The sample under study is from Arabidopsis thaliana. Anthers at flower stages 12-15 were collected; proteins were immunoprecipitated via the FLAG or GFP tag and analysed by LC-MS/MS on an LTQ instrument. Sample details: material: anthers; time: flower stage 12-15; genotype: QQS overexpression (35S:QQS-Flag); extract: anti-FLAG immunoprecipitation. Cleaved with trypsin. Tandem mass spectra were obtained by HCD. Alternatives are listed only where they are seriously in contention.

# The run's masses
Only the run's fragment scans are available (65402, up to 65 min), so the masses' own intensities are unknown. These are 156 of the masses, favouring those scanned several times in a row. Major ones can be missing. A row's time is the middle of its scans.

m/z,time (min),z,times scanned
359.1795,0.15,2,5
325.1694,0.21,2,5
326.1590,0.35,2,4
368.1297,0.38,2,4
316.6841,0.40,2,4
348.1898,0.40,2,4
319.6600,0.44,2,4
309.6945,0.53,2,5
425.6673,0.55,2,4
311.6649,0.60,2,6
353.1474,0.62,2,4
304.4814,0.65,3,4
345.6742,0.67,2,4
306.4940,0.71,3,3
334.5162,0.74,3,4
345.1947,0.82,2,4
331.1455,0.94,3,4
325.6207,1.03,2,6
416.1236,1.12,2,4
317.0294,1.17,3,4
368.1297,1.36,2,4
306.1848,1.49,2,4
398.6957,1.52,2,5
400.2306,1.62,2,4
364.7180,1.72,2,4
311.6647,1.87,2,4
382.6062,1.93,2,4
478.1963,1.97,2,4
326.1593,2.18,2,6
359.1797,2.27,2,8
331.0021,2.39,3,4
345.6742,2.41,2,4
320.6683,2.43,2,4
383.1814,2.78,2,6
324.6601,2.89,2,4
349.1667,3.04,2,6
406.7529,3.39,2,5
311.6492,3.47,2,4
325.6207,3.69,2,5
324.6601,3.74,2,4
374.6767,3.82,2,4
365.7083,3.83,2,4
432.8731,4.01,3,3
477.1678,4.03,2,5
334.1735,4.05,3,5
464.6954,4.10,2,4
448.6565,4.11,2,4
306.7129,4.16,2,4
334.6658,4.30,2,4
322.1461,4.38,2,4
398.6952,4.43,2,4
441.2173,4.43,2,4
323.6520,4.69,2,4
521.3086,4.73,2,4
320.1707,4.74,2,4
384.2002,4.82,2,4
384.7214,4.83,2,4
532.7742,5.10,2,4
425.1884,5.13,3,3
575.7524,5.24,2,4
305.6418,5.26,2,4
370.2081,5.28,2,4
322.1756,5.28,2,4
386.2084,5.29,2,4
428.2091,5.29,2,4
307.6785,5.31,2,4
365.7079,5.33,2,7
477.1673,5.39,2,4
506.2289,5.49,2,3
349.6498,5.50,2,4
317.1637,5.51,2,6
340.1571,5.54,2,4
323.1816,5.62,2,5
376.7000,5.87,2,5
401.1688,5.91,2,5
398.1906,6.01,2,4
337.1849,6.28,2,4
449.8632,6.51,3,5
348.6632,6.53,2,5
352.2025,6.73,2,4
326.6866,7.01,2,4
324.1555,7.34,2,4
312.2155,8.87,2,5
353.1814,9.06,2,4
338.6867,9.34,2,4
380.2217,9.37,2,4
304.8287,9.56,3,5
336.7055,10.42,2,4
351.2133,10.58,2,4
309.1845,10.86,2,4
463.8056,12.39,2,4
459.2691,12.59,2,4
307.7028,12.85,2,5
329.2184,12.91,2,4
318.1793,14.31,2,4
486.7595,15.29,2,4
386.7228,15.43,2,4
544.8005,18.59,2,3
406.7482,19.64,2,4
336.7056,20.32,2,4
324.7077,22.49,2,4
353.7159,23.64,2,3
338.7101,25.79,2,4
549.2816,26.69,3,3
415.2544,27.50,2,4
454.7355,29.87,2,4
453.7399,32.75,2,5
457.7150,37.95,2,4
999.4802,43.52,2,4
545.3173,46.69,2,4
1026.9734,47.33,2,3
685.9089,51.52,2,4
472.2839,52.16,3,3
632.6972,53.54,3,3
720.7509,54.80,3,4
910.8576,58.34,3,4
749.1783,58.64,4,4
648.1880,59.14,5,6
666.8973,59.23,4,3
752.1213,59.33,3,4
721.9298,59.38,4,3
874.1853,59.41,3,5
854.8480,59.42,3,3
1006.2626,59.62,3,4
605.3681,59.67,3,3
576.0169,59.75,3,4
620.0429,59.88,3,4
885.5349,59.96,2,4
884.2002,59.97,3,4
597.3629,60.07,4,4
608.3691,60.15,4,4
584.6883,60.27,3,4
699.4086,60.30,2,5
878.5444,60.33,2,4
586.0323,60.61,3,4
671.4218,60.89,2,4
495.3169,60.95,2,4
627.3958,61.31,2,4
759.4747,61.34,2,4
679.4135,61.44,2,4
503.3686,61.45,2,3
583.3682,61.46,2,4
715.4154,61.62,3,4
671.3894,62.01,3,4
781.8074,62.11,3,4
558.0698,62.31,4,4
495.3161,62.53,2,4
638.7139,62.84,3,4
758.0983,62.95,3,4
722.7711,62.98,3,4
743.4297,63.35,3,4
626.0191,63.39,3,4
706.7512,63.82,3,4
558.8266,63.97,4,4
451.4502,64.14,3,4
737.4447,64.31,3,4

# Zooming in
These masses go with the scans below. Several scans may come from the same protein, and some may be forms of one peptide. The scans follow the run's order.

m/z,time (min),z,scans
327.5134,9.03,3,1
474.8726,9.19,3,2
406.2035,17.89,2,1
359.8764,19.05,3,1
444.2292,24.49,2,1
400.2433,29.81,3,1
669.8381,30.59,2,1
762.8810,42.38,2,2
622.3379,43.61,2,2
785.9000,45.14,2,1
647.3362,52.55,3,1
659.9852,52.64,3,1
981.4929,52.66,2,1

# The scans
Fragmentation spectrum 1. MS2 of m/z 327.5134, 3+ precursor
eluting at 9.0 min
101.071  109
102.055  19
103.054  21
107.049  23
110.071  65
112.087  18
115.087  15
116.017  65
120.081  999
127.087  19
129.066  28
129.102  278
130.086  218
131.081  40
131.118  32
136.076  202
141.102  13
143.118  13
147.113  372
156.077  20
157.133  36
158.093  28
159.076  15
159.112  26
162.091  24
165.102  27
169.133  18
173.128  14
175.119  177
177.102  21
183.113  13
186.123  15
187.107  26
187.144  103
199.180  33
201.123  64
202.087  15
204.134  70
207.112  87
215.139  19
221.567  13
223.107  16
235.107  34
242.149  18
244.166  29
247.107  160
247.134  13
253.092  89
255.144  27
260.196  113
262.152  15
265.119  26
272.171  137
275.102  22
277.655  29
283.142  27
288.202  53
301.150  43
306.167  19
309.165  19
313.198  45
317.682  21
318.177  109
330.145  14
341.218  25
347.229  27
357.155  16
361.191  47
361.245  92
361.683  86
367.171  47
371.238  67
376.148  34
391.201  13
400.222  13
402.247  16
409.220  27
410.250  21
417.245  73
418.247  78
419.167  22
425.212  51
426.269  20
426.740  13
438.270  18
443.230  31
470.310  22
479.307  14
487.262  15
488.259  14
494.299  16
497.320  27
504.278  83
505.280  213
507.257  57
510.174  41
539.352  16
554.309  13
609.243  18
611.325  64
Fragment ions: 175.119 [y1] | 288.202 [y2] | 417.245 [y3] | 554.309 [y4] | 277.655 [y4(2+)] | 611.325 [y5] | 306.167 [y5(2+)] | 247.134 [y6(3+)] | 426.740 [y7(2+)] | 129.066 [b2] | 242.149 [b3] | 158.093 [y1-NH3] | 400.222 [y3-NH3] | 361.191 [y6-H2O(2+)] | 361.683 [y6-NH3(2+)] | 409.220 [b5-H2O] | 101.071 [a2] | 102.055 [imm E] | 110.071 [imm H] | 112.087 [imm R-NH3]
Best hit: GALQGHELR (confidence 90%)
From: Transducin/WD40 repeat-like superfamily protein (TWD40-2, F4KIH8)

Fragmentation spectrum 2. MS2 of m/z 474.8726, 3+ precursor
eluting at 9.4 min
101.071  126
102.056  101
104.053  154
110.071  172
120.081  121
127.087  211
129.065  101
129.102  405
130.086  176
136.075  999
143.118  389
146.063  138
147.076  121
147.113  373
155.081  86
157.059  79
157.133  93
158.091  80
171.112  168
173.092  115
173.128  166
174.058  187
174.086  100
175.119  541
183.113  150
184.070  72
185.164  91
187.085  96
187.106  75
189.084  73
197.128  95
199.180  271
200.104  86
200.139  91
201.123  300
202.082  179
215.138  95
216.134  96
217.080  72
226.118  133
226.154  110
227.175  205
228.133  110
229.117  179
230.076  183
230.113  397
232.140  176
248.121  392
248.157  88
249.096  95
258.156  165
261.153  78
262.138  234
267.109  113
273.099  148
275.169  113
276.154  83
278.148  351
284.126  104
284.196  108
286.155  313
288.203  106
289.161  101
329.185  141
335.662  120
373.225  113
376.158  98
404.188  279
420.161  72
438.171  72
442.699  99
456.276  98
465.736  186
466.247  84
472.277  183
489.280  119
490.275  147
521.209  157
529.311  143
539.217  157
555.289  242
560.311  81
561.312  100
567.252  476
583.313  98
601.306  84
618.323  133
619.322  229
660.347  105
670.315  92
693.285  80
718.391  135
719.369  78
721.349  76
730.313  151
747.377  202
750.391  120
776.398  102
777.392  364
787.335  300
Fragment ions: 175.119 [y1] | 232.140 [y2] | 404.188 [y3] | 567.252 [y4] | 284.126 [y4(2+)] | 730.313 [y5] | 787.335 [y6] | 442.699 [y7(2+)] | 267.109 [b2] | 438.171 [b4] | 539.217 [b5] | 693.285 [b7] | 158.091 [y1-NH3] | 249.096 [b2-H2O] | 420.161 [b4-H2O] | 521.209 [b5-H2O] | 102.056 [a1] | 110.071 [imm H] | 136.075 [imm Y]
Best hit: EHGNTPGYYD[Carbamidomethyl]GR (confidence 75%); anything else (confidence 25%)
From: Ribulose bisphosphate carboxylase small subunit 2B, chloroplastic (RBCS-2B, P10797) (or a close relative), if the peptide is right

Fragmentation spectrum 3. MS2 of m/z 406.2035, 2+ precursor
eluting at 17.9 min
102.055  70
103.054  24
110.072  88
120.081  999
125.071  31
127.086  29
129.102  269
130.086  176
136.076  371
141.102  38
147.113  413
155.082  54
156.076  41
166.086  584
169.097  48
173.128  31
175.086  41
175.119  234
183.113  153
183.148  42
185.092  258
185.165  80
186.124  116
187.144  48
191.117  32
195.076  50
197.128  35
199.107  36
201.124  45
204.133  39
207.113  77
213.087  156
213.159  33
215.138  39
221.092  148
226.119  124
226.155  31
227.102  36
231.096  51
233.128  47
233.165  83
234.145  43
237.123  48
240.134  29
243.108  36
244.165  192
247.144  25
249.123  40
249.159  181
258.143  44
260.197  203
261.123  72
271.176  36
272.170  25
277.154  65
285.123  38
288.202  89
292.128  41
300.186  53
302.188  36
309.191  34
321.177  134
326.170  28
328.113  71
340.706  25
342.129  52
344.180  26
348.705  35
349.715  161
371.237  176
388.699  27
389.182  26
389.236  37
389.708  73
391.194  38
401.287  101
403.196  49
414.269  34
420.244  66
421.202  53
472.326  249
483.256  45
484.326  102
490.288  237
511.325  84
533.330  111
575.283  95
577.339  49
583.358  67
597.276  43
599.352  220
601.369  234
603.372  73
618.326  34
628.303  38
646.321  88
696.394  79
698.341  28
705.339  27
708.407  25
Fragment ions: none made
Best hit: unidentified

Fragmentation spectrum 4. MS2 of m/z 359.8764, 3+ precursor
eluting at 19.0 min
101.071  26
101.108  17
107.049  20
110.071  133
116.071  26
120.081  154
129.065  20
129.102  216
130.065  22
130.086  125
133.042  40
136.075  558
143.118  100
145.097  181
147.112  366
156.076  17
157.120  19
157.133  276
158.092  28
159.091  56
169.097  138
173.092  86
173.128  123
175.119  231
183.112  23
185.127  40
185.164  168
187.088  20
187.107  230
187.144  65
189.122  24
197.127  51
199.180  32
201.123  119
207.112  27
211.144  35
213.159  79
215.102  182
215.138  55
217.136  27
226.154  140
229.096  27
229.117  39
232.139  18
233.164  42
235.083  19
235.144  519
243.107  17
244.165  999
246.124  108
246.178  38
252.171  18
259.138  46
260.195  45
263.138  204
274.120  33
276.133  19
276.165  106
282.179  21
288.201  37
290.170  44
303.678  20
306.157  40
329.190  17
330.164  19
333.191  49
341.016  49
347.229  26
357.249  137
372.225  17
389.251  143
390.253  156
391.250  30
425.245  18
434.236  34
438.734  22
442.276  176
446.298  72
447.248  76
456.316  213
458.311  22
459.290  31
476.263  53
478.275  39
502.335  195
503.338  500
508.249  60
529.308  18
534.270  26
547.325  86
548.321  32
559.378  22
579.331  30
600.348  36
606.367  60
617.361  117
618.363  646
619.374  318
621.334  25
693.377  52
Fragment ions: 175.119 [y1] | 288.201 [y2] | 442.276 [y4] | 579.331 [y5] | 290.170 [y5(2+)] | 693.377 [y6] | 447.248 [y8(2+)] | 185.127 [b2] | 158.092 [y1-NH3] | 425.245 [y4-NH3] | 438.734 [y8-NH3(2+)] | 157.133 [a2] | 244.165 [a3] | 110.071 [imm H]
Best hit: AISLNHPGIR (confidence 70%); anything else (confidence 30%)
From: Transducin/WD40 repeat-like superfamily protein (TWD40-2, F4KIH8), if the peptide is right

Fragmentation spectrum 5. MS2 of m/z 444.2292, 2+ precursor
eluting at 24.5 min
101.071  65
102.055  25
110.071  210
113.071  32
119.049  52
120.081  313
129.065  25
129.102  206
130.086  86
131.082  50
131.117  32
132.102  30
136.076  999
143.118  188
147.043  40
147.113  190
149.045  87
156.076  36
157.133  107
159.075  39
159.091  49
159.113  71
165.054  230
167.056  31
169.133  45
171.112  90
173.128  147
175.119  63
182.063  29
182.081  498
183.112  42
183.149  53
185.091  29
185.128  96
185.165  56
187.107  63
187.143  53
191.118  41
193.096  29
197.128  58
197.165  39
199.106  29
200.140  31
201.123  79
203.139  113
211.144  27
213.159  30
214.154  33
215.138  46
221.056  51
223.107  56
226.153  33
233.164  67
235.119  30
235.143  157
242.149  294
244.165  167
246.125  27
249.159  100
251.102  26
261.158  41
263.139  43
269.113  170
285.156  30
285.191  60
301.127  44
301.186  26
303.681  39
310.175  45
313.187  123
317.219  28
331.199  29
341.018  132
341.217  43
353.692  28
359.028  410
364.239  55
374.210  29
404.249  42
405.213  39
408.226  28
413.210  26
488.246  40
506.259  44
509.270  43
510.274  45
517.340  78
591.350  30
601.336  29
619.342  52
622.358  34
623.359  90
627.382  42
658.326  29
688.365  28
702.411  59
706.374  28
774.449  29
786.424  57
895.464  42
Fragment ions: 182.081 [y1] | 269.113 [y2] | 405.213 [b3] | 506.259 [b4] | 619.342 [b5] | 310.175 [b5(2+)] | 706.374 [b6] | 353.692 [b6(2+)] | 251.102 [y2-H2O] | 488.246 [b4-H2O] | 601.336 [b5-H2O] | 688.365 [b6-H2O] | 591.350 [a5] | 102.055 [imm E] | 120.081 [imm F] | 136.076 [imm Y]
Best hit: KFETLSY (confidence 80%); anything else (confidence 20%)
From: Ribulose bisphosphate carboxylase small subunit 2B, chloroplastic (RBCS-2B, P10797) (or a close relative), if the peptide is right

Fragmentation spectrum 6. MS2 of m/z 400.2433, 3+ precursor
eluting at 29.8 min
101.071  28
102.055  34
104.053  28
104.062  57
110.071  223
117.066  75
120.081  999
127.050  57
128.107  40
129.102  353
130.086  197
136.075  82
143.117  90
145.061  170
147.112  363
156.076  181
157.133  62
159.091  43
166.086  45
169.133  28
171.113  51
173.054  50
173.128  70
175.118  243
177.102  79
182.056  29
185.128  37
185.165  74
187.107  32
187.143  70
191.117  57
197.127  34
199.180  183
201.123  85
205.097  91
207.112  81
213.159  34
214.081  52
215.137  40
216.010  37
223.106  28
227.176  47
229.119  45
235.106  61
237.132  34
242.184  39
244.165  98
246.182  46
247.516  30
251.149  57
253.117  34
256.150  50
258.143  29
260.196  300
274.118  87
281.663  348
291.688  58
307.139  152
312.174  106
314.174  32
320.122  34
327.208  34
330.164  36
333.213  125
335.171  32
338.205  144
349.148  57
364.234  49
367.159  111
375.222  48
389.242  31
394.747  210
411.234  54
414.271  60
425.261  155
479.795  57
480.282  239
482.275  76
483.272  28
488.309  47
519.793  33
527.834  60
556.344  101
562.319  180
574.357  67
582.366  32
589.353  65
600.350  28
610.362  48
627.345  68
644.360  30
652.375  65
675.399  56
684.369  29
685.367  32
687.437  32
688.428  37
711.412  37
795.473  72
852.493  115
Fragment ions: 147.112 [y1] | 260.196 [y2] | 375.222 [y3] | 488.309 [y4] | 589.353 [y5] | 688.428 [y6] | 527.834 [y9(2+)] | 556.344 [y10(2+)] | 145.061 [b2] | 258.143 [b3] | 256.150 [b5(2+)] | 610.362 [b6] | 711.412 [b7] | 129.102 [y1-H2O] | 130.086 [y1-NH3] | 242.184 [y2-H2O] | 127.050 [b2-H2O] | 117.066 [a2] | 582.366 [a6]
Best hit: SGLRPVTIDLK (confidence 99%)
From: hypothetical protein (AT9943_LOCUS5812, A0A7G2E5P7)
Likely also present: DGFFSVK (2+), giving 173.054 [b2] | 246.182 [y2] | 320.122 [b3] | 333.213 [y3] | 480.282 [y4] | 627.345 [y5] | 684.369 [y6]

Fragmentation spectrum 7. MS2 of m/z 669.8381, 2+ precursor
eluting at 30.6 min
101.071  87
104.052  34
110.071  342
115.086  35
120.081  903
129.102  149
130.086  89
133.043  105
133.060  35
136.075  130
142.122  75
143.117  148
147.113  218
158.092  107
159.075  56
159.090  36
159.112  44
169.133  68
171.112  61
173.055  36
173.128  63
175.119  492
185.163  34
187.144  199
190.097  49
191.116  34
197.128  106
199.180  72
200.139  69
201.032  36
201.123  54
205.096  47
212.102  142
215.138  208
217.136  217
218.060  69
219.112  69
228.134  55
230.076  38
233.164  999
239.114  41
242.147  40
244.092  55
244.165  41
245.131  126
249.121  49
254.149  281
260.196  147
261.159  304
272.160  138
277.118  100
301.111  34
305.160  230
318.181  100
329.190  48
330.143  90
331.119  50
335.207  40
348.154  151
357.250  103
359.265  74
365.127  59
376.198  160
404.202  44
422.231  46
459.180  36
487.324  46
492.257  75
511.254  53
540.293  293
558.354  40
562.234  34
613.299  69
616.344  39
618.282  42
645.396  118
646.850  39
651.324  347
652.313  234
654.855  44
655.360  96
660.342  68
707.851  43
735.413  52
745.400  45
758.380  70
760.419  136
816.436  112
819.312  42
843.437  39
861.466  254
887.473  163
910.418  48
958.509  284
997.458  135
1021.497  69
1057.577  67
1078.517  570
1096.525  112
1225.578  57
Fragment ions: 147.113 [y1] | 260.196 [y2] | 359.265 [y3] | 487.324 [y4] | 558.354 [y5] | 645.396 [y6] | 760.419 [y7] | 861.466 [y8] | 1021.497 [y9] | 511.254 [y9(2+)] | 1078.517 [y10] | 1225.578 [y11] | 613.299 [y11(2+)] | 261.159 [b2] | 318.181 [b3] | 129.102 [y1-H2O] | 130.086 [y1-NH3] | 422.231 [y8-H2O(2+)] | 233.164 [a2] | 365.127 [int. FGC[Carbamidomethyl]] | 101.071 [imm Q] | 120.081 [imm F] | 133.043 [imm C(cam)]
Best hit: LFGC[Carbamidomethyl]TDSAQVLK (confidence 99%)
From: Ribulose bisphosphate carboxylase small subunit 2B, chloroplastic (RBCS-2B, P10797) (or a close relative)

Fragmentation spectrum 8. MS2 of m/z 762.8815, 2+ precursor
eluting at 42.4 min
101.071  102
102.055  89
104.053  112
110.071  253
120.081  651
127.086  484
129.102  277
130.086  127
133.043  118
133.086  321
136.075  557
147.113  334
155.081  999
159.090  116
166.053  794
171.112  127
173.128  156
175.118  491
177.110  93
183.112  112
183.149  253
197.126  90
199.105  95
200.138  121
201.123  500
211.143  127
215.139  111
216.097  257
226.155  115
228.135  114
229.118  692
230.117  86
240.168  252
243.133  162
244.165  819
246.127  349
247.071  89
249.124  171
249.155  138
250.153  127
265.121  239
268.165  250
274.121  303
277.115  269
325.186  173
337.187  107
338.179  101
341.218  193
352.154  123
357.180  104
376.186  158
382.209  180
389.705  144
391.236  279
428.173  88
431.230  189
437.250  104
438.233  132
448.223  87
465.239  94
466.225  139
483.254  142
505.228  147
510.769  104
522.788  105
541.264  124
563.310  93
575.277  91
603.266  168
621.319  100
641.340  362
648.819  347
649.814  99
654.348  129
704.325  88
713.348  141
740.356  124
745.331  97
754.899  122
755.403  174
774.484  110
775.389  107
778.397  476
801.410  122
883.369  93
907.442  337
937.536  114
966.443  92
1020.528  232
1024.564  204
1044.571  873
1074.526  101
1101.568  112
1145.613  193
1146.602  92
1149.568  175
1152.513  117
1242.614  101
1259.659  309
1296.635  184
Fragment ions: 175.118 [y1] | 338.179 [y2] | 437.250 [y3] | 641.340 [y5] | 778.397 [y6] | 389.705 [y6(2+)] | 907.442 [y7] | 1020.528 [y8] | 510.769 [y8(2+)] | 1149.568 [y9] | 1296.635 [y10] | 648.819 [y10(2+)] | 713.348 [y11(2+)] | 229.118 [b2] | 376.186 [b3] | 505.228 [b4] | 201.123 [a2] | 102.055 [imm E] | 110.071 [imm H] | 120.081 [imm F] | 136.075 [imm Y]
Best hit: VEFELEHGFVYR (confidence 99%)
From: Ribulose bisphosphate carboxylase small subunit 2B, chloroplastic (RBCS-2B, P10797) (or a close relative)

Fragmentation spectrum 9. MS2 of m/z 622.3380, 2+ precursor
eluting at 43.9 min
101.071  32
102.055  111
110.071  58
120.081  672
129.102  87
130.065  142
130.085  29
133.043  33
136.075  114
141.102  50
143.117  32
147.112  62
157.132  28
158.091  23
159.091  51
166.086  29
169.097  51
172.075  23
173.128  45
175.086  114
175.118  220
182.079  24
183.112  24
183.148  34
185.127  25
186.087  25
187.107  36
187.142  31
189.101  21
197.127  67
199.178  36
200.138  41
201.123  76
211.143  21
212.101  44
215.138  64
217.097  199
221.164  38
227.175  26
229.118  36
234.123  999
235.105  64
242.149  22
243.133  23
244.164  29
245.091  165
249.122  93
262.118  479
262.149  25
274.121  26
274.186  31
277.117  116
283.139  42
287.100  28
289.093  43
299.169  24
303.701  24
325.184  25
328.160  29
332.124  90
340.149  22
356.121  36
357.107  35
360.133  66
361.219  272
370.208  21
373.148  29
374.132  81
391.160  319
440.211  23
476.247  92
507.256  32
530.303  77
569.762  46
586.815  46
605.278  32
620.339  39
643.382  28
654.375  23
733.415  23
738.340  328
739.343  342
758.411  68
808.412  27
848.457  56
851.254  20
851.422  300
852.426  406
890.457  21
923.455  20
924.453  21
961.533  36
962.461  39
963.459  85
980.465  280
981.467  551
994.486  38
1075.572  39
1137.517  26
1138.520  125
Fragment ions: 147.112 [y1] | 507.256 [y4] | 620.339 [y5] | 733.415 [y6] | 848.457 [y7] | 961.533 [y8] | 1075.572 [y9] | 586.815 [y10(2+)] | 169.097 [b2] | 283.139 [b3] | 129.102 [y1-H2O] | 130.085 [y1-NH3] | 980.465 [b9-H2O] | 981.467 [b9-NH3] | 141.102 [a2] | 133.043 [imm C(cam)]
Best hit: APNLDILTC[Carbamidomethyl]VK (confidence 90%)
From: Transducin/WD40 repeat-like superfamily protein (TWD40-2, F4KIH8)
Likely also present: NFEIDFDSVR (2+), giving 175.118 [y1] | 262.118 [b2] | 274.186 [y2] | 361.219 [y3] | 391.160 [b3] | 476.247 [y4] | 738.340 [y6] | 851.422 [y7]

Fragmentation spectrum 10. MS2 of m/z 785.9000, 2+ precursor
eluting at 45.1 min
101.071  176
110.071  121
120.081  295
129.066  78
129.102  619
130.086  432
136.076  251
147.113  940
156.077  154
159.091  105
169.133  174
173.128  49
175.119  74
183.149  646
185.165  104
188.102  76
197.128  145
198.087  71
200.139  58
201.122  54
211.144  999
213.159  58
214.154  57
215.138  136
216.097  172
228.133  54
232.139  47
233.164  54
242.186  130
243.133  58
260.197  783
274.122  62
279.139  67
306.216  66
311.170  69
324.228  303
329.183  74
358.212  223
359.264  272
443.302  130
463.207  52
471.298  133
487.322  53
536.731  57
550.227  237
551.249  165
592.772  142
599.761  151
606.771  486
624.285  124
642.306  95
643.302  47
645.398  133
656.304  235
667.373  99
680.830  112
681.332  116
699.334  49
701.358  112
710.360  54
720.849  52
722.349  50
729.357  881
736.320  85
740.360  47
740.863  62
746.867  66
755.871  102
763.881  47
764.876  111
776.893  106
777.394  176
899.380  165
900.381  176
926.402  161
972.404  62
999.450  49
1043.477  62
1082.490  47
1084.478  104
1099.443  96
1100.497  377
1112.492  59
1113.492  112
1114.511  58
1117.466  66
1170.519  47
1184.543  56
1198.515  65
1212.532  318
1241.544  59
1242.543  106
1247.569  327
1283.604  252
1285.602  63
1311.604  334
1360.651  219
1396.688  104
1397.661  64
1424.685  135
Against scan 7, this peptide measures about 232.12 Da heavier. Recurring here: scan 7's y1, y2, y3, y4 and y6. Shifted by that mass, divided by the ion's charge: scan 7's y11(2+) to 729.357 (y13(2+) here).
Fragment ions: 147.113 [y1] | 260.197 [y2] | 359.264 [y3] | 487.322 [y4] | 645.398 [y6] | 1043.477 [y9] | 1100.497 [y10] | 1247.569 [y11] | 624.285 [y11(2+)] | 1360.651 [y12] | 680.830 [y12(2+)] | 729.357 [y13(2+)] | 211.144 [b2] | 324.228 [b3] | 471.298 [b4] | 926.402 [b8] | 1084.478 [b10] | 1212.532 [b11] | 1311.604 [b12] | 1424.685 [b13] | 129.102 [y1-H2O] | 130.086 [y1-NH3] | 242.186 [y2-H2O] | 1082.490 [y10-H2O] | 720.849 [y13-NH3(2+)] | 306.216 [b3-H2O] | 183.149 [a2] | 443.302 [a4] | 1184.543 [a11] | 1283.604 [a12] | 1396.688 [a13] | 776.893 [parent-H2O(2+)] | 777.394 [parent-NH3(2+)] | 185.165 [int. VL-CO] | 200.139 [int. QV-CO] | 213.159 [int. VL] | 228.133 [int. QV] | 358.212 [int. PLF] | 101.071 [imm Q] | 120.081 [imm F] | 681.332 [y12(2+)+i]
Best hit: LPLFGC[Carbamidomethyl]TDSAQVLK + a sodium ion in place of a proton (+21.982 Da) (site open) (confidence 90%)
From: Ribulose bisphosphate carboxylase small subunit 2B, chloroplastic (RBCS-2B, P10797) (or a close relative)

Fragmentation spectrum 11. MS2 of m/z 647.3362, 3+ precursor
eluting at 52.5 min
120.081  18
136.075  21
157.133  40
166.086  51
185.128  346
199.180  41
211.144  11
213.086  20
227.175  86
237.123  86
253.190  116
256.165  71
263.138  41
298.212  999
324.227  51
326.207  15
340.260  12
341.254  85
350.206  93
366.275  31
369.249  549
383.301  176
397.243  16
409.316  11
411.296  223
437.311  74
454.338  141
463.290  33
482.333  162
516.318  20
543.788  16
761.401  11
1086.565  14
Fragment ions: 761.401 [y7] | 1086.565 [y10] | 543.788 [y10(2+)] | 120.081 [imm F] | 136.075 [imm Y]
Best hit: FETLSYLPDLSDVELAK (confidence 60%); anything else (confidence 40%)
From: Ribulose bisphosphate carboxylase small subunit 2B, chloroplastic (RBCS-2B, P10797) (or a close relative), if the peptide is right

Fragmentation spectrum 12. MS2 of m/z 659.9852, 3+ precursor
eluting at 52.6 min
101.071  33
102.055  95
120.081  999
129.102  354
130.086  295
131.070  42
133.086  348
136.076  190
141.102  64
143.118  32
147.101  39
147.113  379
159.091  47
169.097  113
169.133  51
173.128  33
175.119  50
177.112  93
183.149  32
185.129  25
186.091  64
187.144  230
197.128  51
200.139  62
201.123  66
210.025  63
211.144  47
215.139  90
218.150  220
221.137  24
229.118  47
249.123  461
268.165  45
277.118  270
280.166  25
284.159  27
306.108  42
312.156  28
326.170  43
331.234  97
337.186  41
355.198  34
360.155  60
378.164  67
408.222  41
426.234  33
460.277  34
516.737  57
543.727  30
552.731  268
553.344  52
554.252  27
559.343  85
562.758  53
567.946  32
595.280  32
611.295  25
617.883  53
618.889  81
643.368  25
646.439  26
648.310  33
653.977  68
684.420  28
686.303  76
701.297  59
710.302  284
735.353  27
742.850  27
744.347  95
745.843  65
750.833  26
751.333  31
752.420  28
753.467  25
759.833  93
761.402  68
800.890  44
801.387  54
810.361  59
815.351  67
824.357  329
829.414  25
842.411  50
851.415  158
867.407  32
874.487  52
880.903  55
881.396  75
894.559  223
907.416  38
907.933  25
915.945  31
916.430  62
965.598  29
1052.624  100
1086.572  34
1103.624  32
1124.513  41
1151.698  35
Fragment ions: 147.113 [y1] | 218.150 [y2] | 331.234 [y3] | 460.277 [y4] | 559.343 [y5] | 761.402 [y7] | 874.487 [y8] | 1124.513 [y10] | 562.758 [y10(2+)] | 744.347 [y13(2+)] | 800.890 [y14(2+)] | 851.415 [y15(2+)] | 567.946 [y15(3+)] | 277.118 [b2] | 378.164 [b3] | 129.102 [y1-H2O] | 130.086 [y1-NH3] | 200.139 [y2-H2O] | 201.123 [y2-NH3] | 554.252 [y10-NH3(2+)] | 842.411 [y15-H2O(2+)] | 907.416 [y16-NH3(2+)] | 360.155 [b3-H2O] | 249.123 [a2] | 653.977 [parent-H2O(3+)] | 183.149 [int. LP-CO] | 185.129 [int. LA] | 187.144 [int. TL-CO] | 197.128 [int. TL-H2O] | 211.144 [int. LP] | 215.139 [int. TL] | 229.118 [int. VE] | 102.055 [imm E] | 120.081 [imm F] | 136.076 [imm Y] | 801.387 [y14(2+)+i]
Best hit: FETLSYLPDLSDVELAK and a calcium ion in place of two protons (+37.947 Da), position not fixed by the fragments (confidence 90%)
From: Ribulose bisphosphate carboxylase small subunit 2B, chloroplastic (RBCS-2B, P10797) (or a close relative)

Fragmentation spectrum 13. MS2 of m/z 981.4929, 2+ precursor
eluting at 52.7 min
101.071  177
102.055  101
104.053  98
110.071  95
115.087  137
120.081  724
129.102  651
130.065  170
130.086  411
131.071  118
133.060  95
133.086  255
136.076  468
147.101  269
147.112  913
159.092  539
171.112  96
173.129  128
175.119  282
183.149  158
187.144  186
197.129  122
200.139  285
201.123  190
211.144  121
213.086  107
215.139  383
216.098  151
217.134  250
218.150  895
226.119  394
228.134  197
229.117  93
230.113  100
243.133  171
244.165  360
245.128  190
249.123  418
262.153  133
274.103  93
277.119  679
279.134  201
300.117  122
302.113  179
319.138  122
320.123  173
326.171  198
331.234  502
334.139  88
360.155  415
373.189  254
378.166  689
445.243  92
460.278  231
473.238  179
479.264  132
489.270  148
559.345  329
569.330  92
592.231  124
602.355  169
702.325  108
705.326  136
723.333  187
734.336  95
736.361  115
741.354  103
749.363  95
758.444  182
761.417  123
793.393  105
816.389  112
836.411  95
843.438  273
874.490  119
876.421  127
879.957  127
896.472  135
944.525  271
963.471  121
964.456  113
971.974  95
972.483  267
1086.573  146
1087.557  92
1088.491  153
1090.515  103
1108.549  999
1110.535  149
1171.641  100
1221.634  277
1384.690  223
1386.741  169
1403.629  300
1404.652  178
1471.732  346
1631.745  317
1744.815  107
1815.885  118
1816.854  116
Compared with scan 12, the neutral mass is about 15.96 Da lighter. Shared peaks include scan 12's b3, y1, y2, y3, y4, y5, y7 and y8. Shifted by that mass, divided by the ion's charge: scan 12's y10 to 1108.549, y13(2+) to 736.361, y15(2+) to 843.438.
Fragment ions: 147.112 [y1] | 218.150 [y2] | 331.234 [y3] | 460.278 [y4] | 559.345 [y5] | 761.417 [y7] | 874.490 [y8] | 1108.549 [y10] | 1221.634 [y11] | 1384.690 [y12] | 1471.732 [y13] | 736.361 [y13(2+)] | 843.438 [y15(2+)] | 277.119 [b2] | 378.166 [b3] | 741.354 [b6] | 1088.491 [b9] | 1403.629 [b12] | 1631.745 [b14] | 1744.815 [b15] | 1815.885 [b16] | 129.102 [y1-H2O] | 130.086 [y1-NH3] | 200.139 [y2-H2O] | 201.123 [y2-NH3] | 360.155 [b3-H2O] | 473.238 [b4-H2O] | 723.333 [b6-H2O] | 836.411 [b7-H2O] | 249.123 [a2] | 972.483 [parent-H2O(2+)] | 183.149 [int. LP-CO] | 187.144 [int. TL-CO] | 197.129 [int. TL-H2O] | 211.144 [int. LP] | 215.139 [int. TL] | 229.117 [int. VE] | 243.133 [int. EL] | 102.055 [imm E] | 120.081 [imm F] | 136.076 [imm Y]
Best hit: FETLSYLPDLSDVELAK and a sodium ion in place of a proton (+21.982 Da), position not fixed by the fragments (confidence 90%)
From: Ribulose bisphosphate carboxylase small subunit 2B, chloroplastic (RBCS-2B, P10797) (or a close relative)

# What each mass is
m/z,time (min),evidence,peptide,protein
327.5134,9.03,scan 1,GALQGHELR,TWD40-2
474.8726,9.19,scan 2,EHGNTPGYYD[Carbamidomethyl]GR (uncertain),"RBCS-2B (or a close relative), if the peptide is right"
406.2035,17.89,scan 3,unknown,-
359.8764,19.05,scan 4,AISLNHPGIR (uncertain),"TWD40-2, if the peptide is right"
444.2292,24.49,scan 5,KFETLSY (uncertain),"RBCS-2B (or a close relative), if the peptide is right"
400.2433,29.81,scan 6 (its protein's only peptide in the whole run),SGLRPVTIDLK,hypothetical protein (A0A7G2E5P7) (rests on one peptide)
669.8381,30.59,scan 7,LFGC[Carbamidomethyl]TDSAQVLK,RBCS-2B (or a close relative)
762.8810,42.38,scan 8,VEFELEHGFVYR,RBCS-2B (or a close relative)
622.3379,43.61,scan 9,APNLDILTC[Carbamidomethyl]VK,TWD40-2
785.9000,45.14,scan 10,LPLFGC[Carbamidomethyl]TDSAQVLK with a sodium ion in place of a proton (+21.982 Da) (unlocalised),RBCS-2B (or a close relative)
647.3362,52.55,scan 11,FETLSYLPDLSDVELAK (uncertain),"RBCS-2B (or a close relative), if the peptide is right"
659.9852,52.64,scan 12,"FETLSYLPDLSDVELAK, carrying a calcium ion in place of two protons (+37.947 Da) at an undetermined site",RBCS-2B (or a close relative)
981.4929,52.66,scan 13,FETLSYLPDLSDVELAK with a sodium ion in place of a proton (+21.982 Da); the site is not settled,RBCS-2B (or a close relative)

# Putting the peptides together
- Scans 1 and 9: 2 peptides of Transducin/WD40 repeat-like superfamily protein (TWD40-2, F4KIH8). These scans cover residues 323-333 and 1046-1054 of its 1377 residues. Scan 4 may belong here too.
- Scans 7, 8, 10, 12 and 13: 4 peptides of Ribulose bisphosphate carboxylase small subunit 2B, chloroplastic (RBCS-2B, P10797). These scans cover residues 67-83, 97-108 and 127-140 of its 181 residues. Each could also come from a close relative. Scans 2, 5 and 11 may belong here too.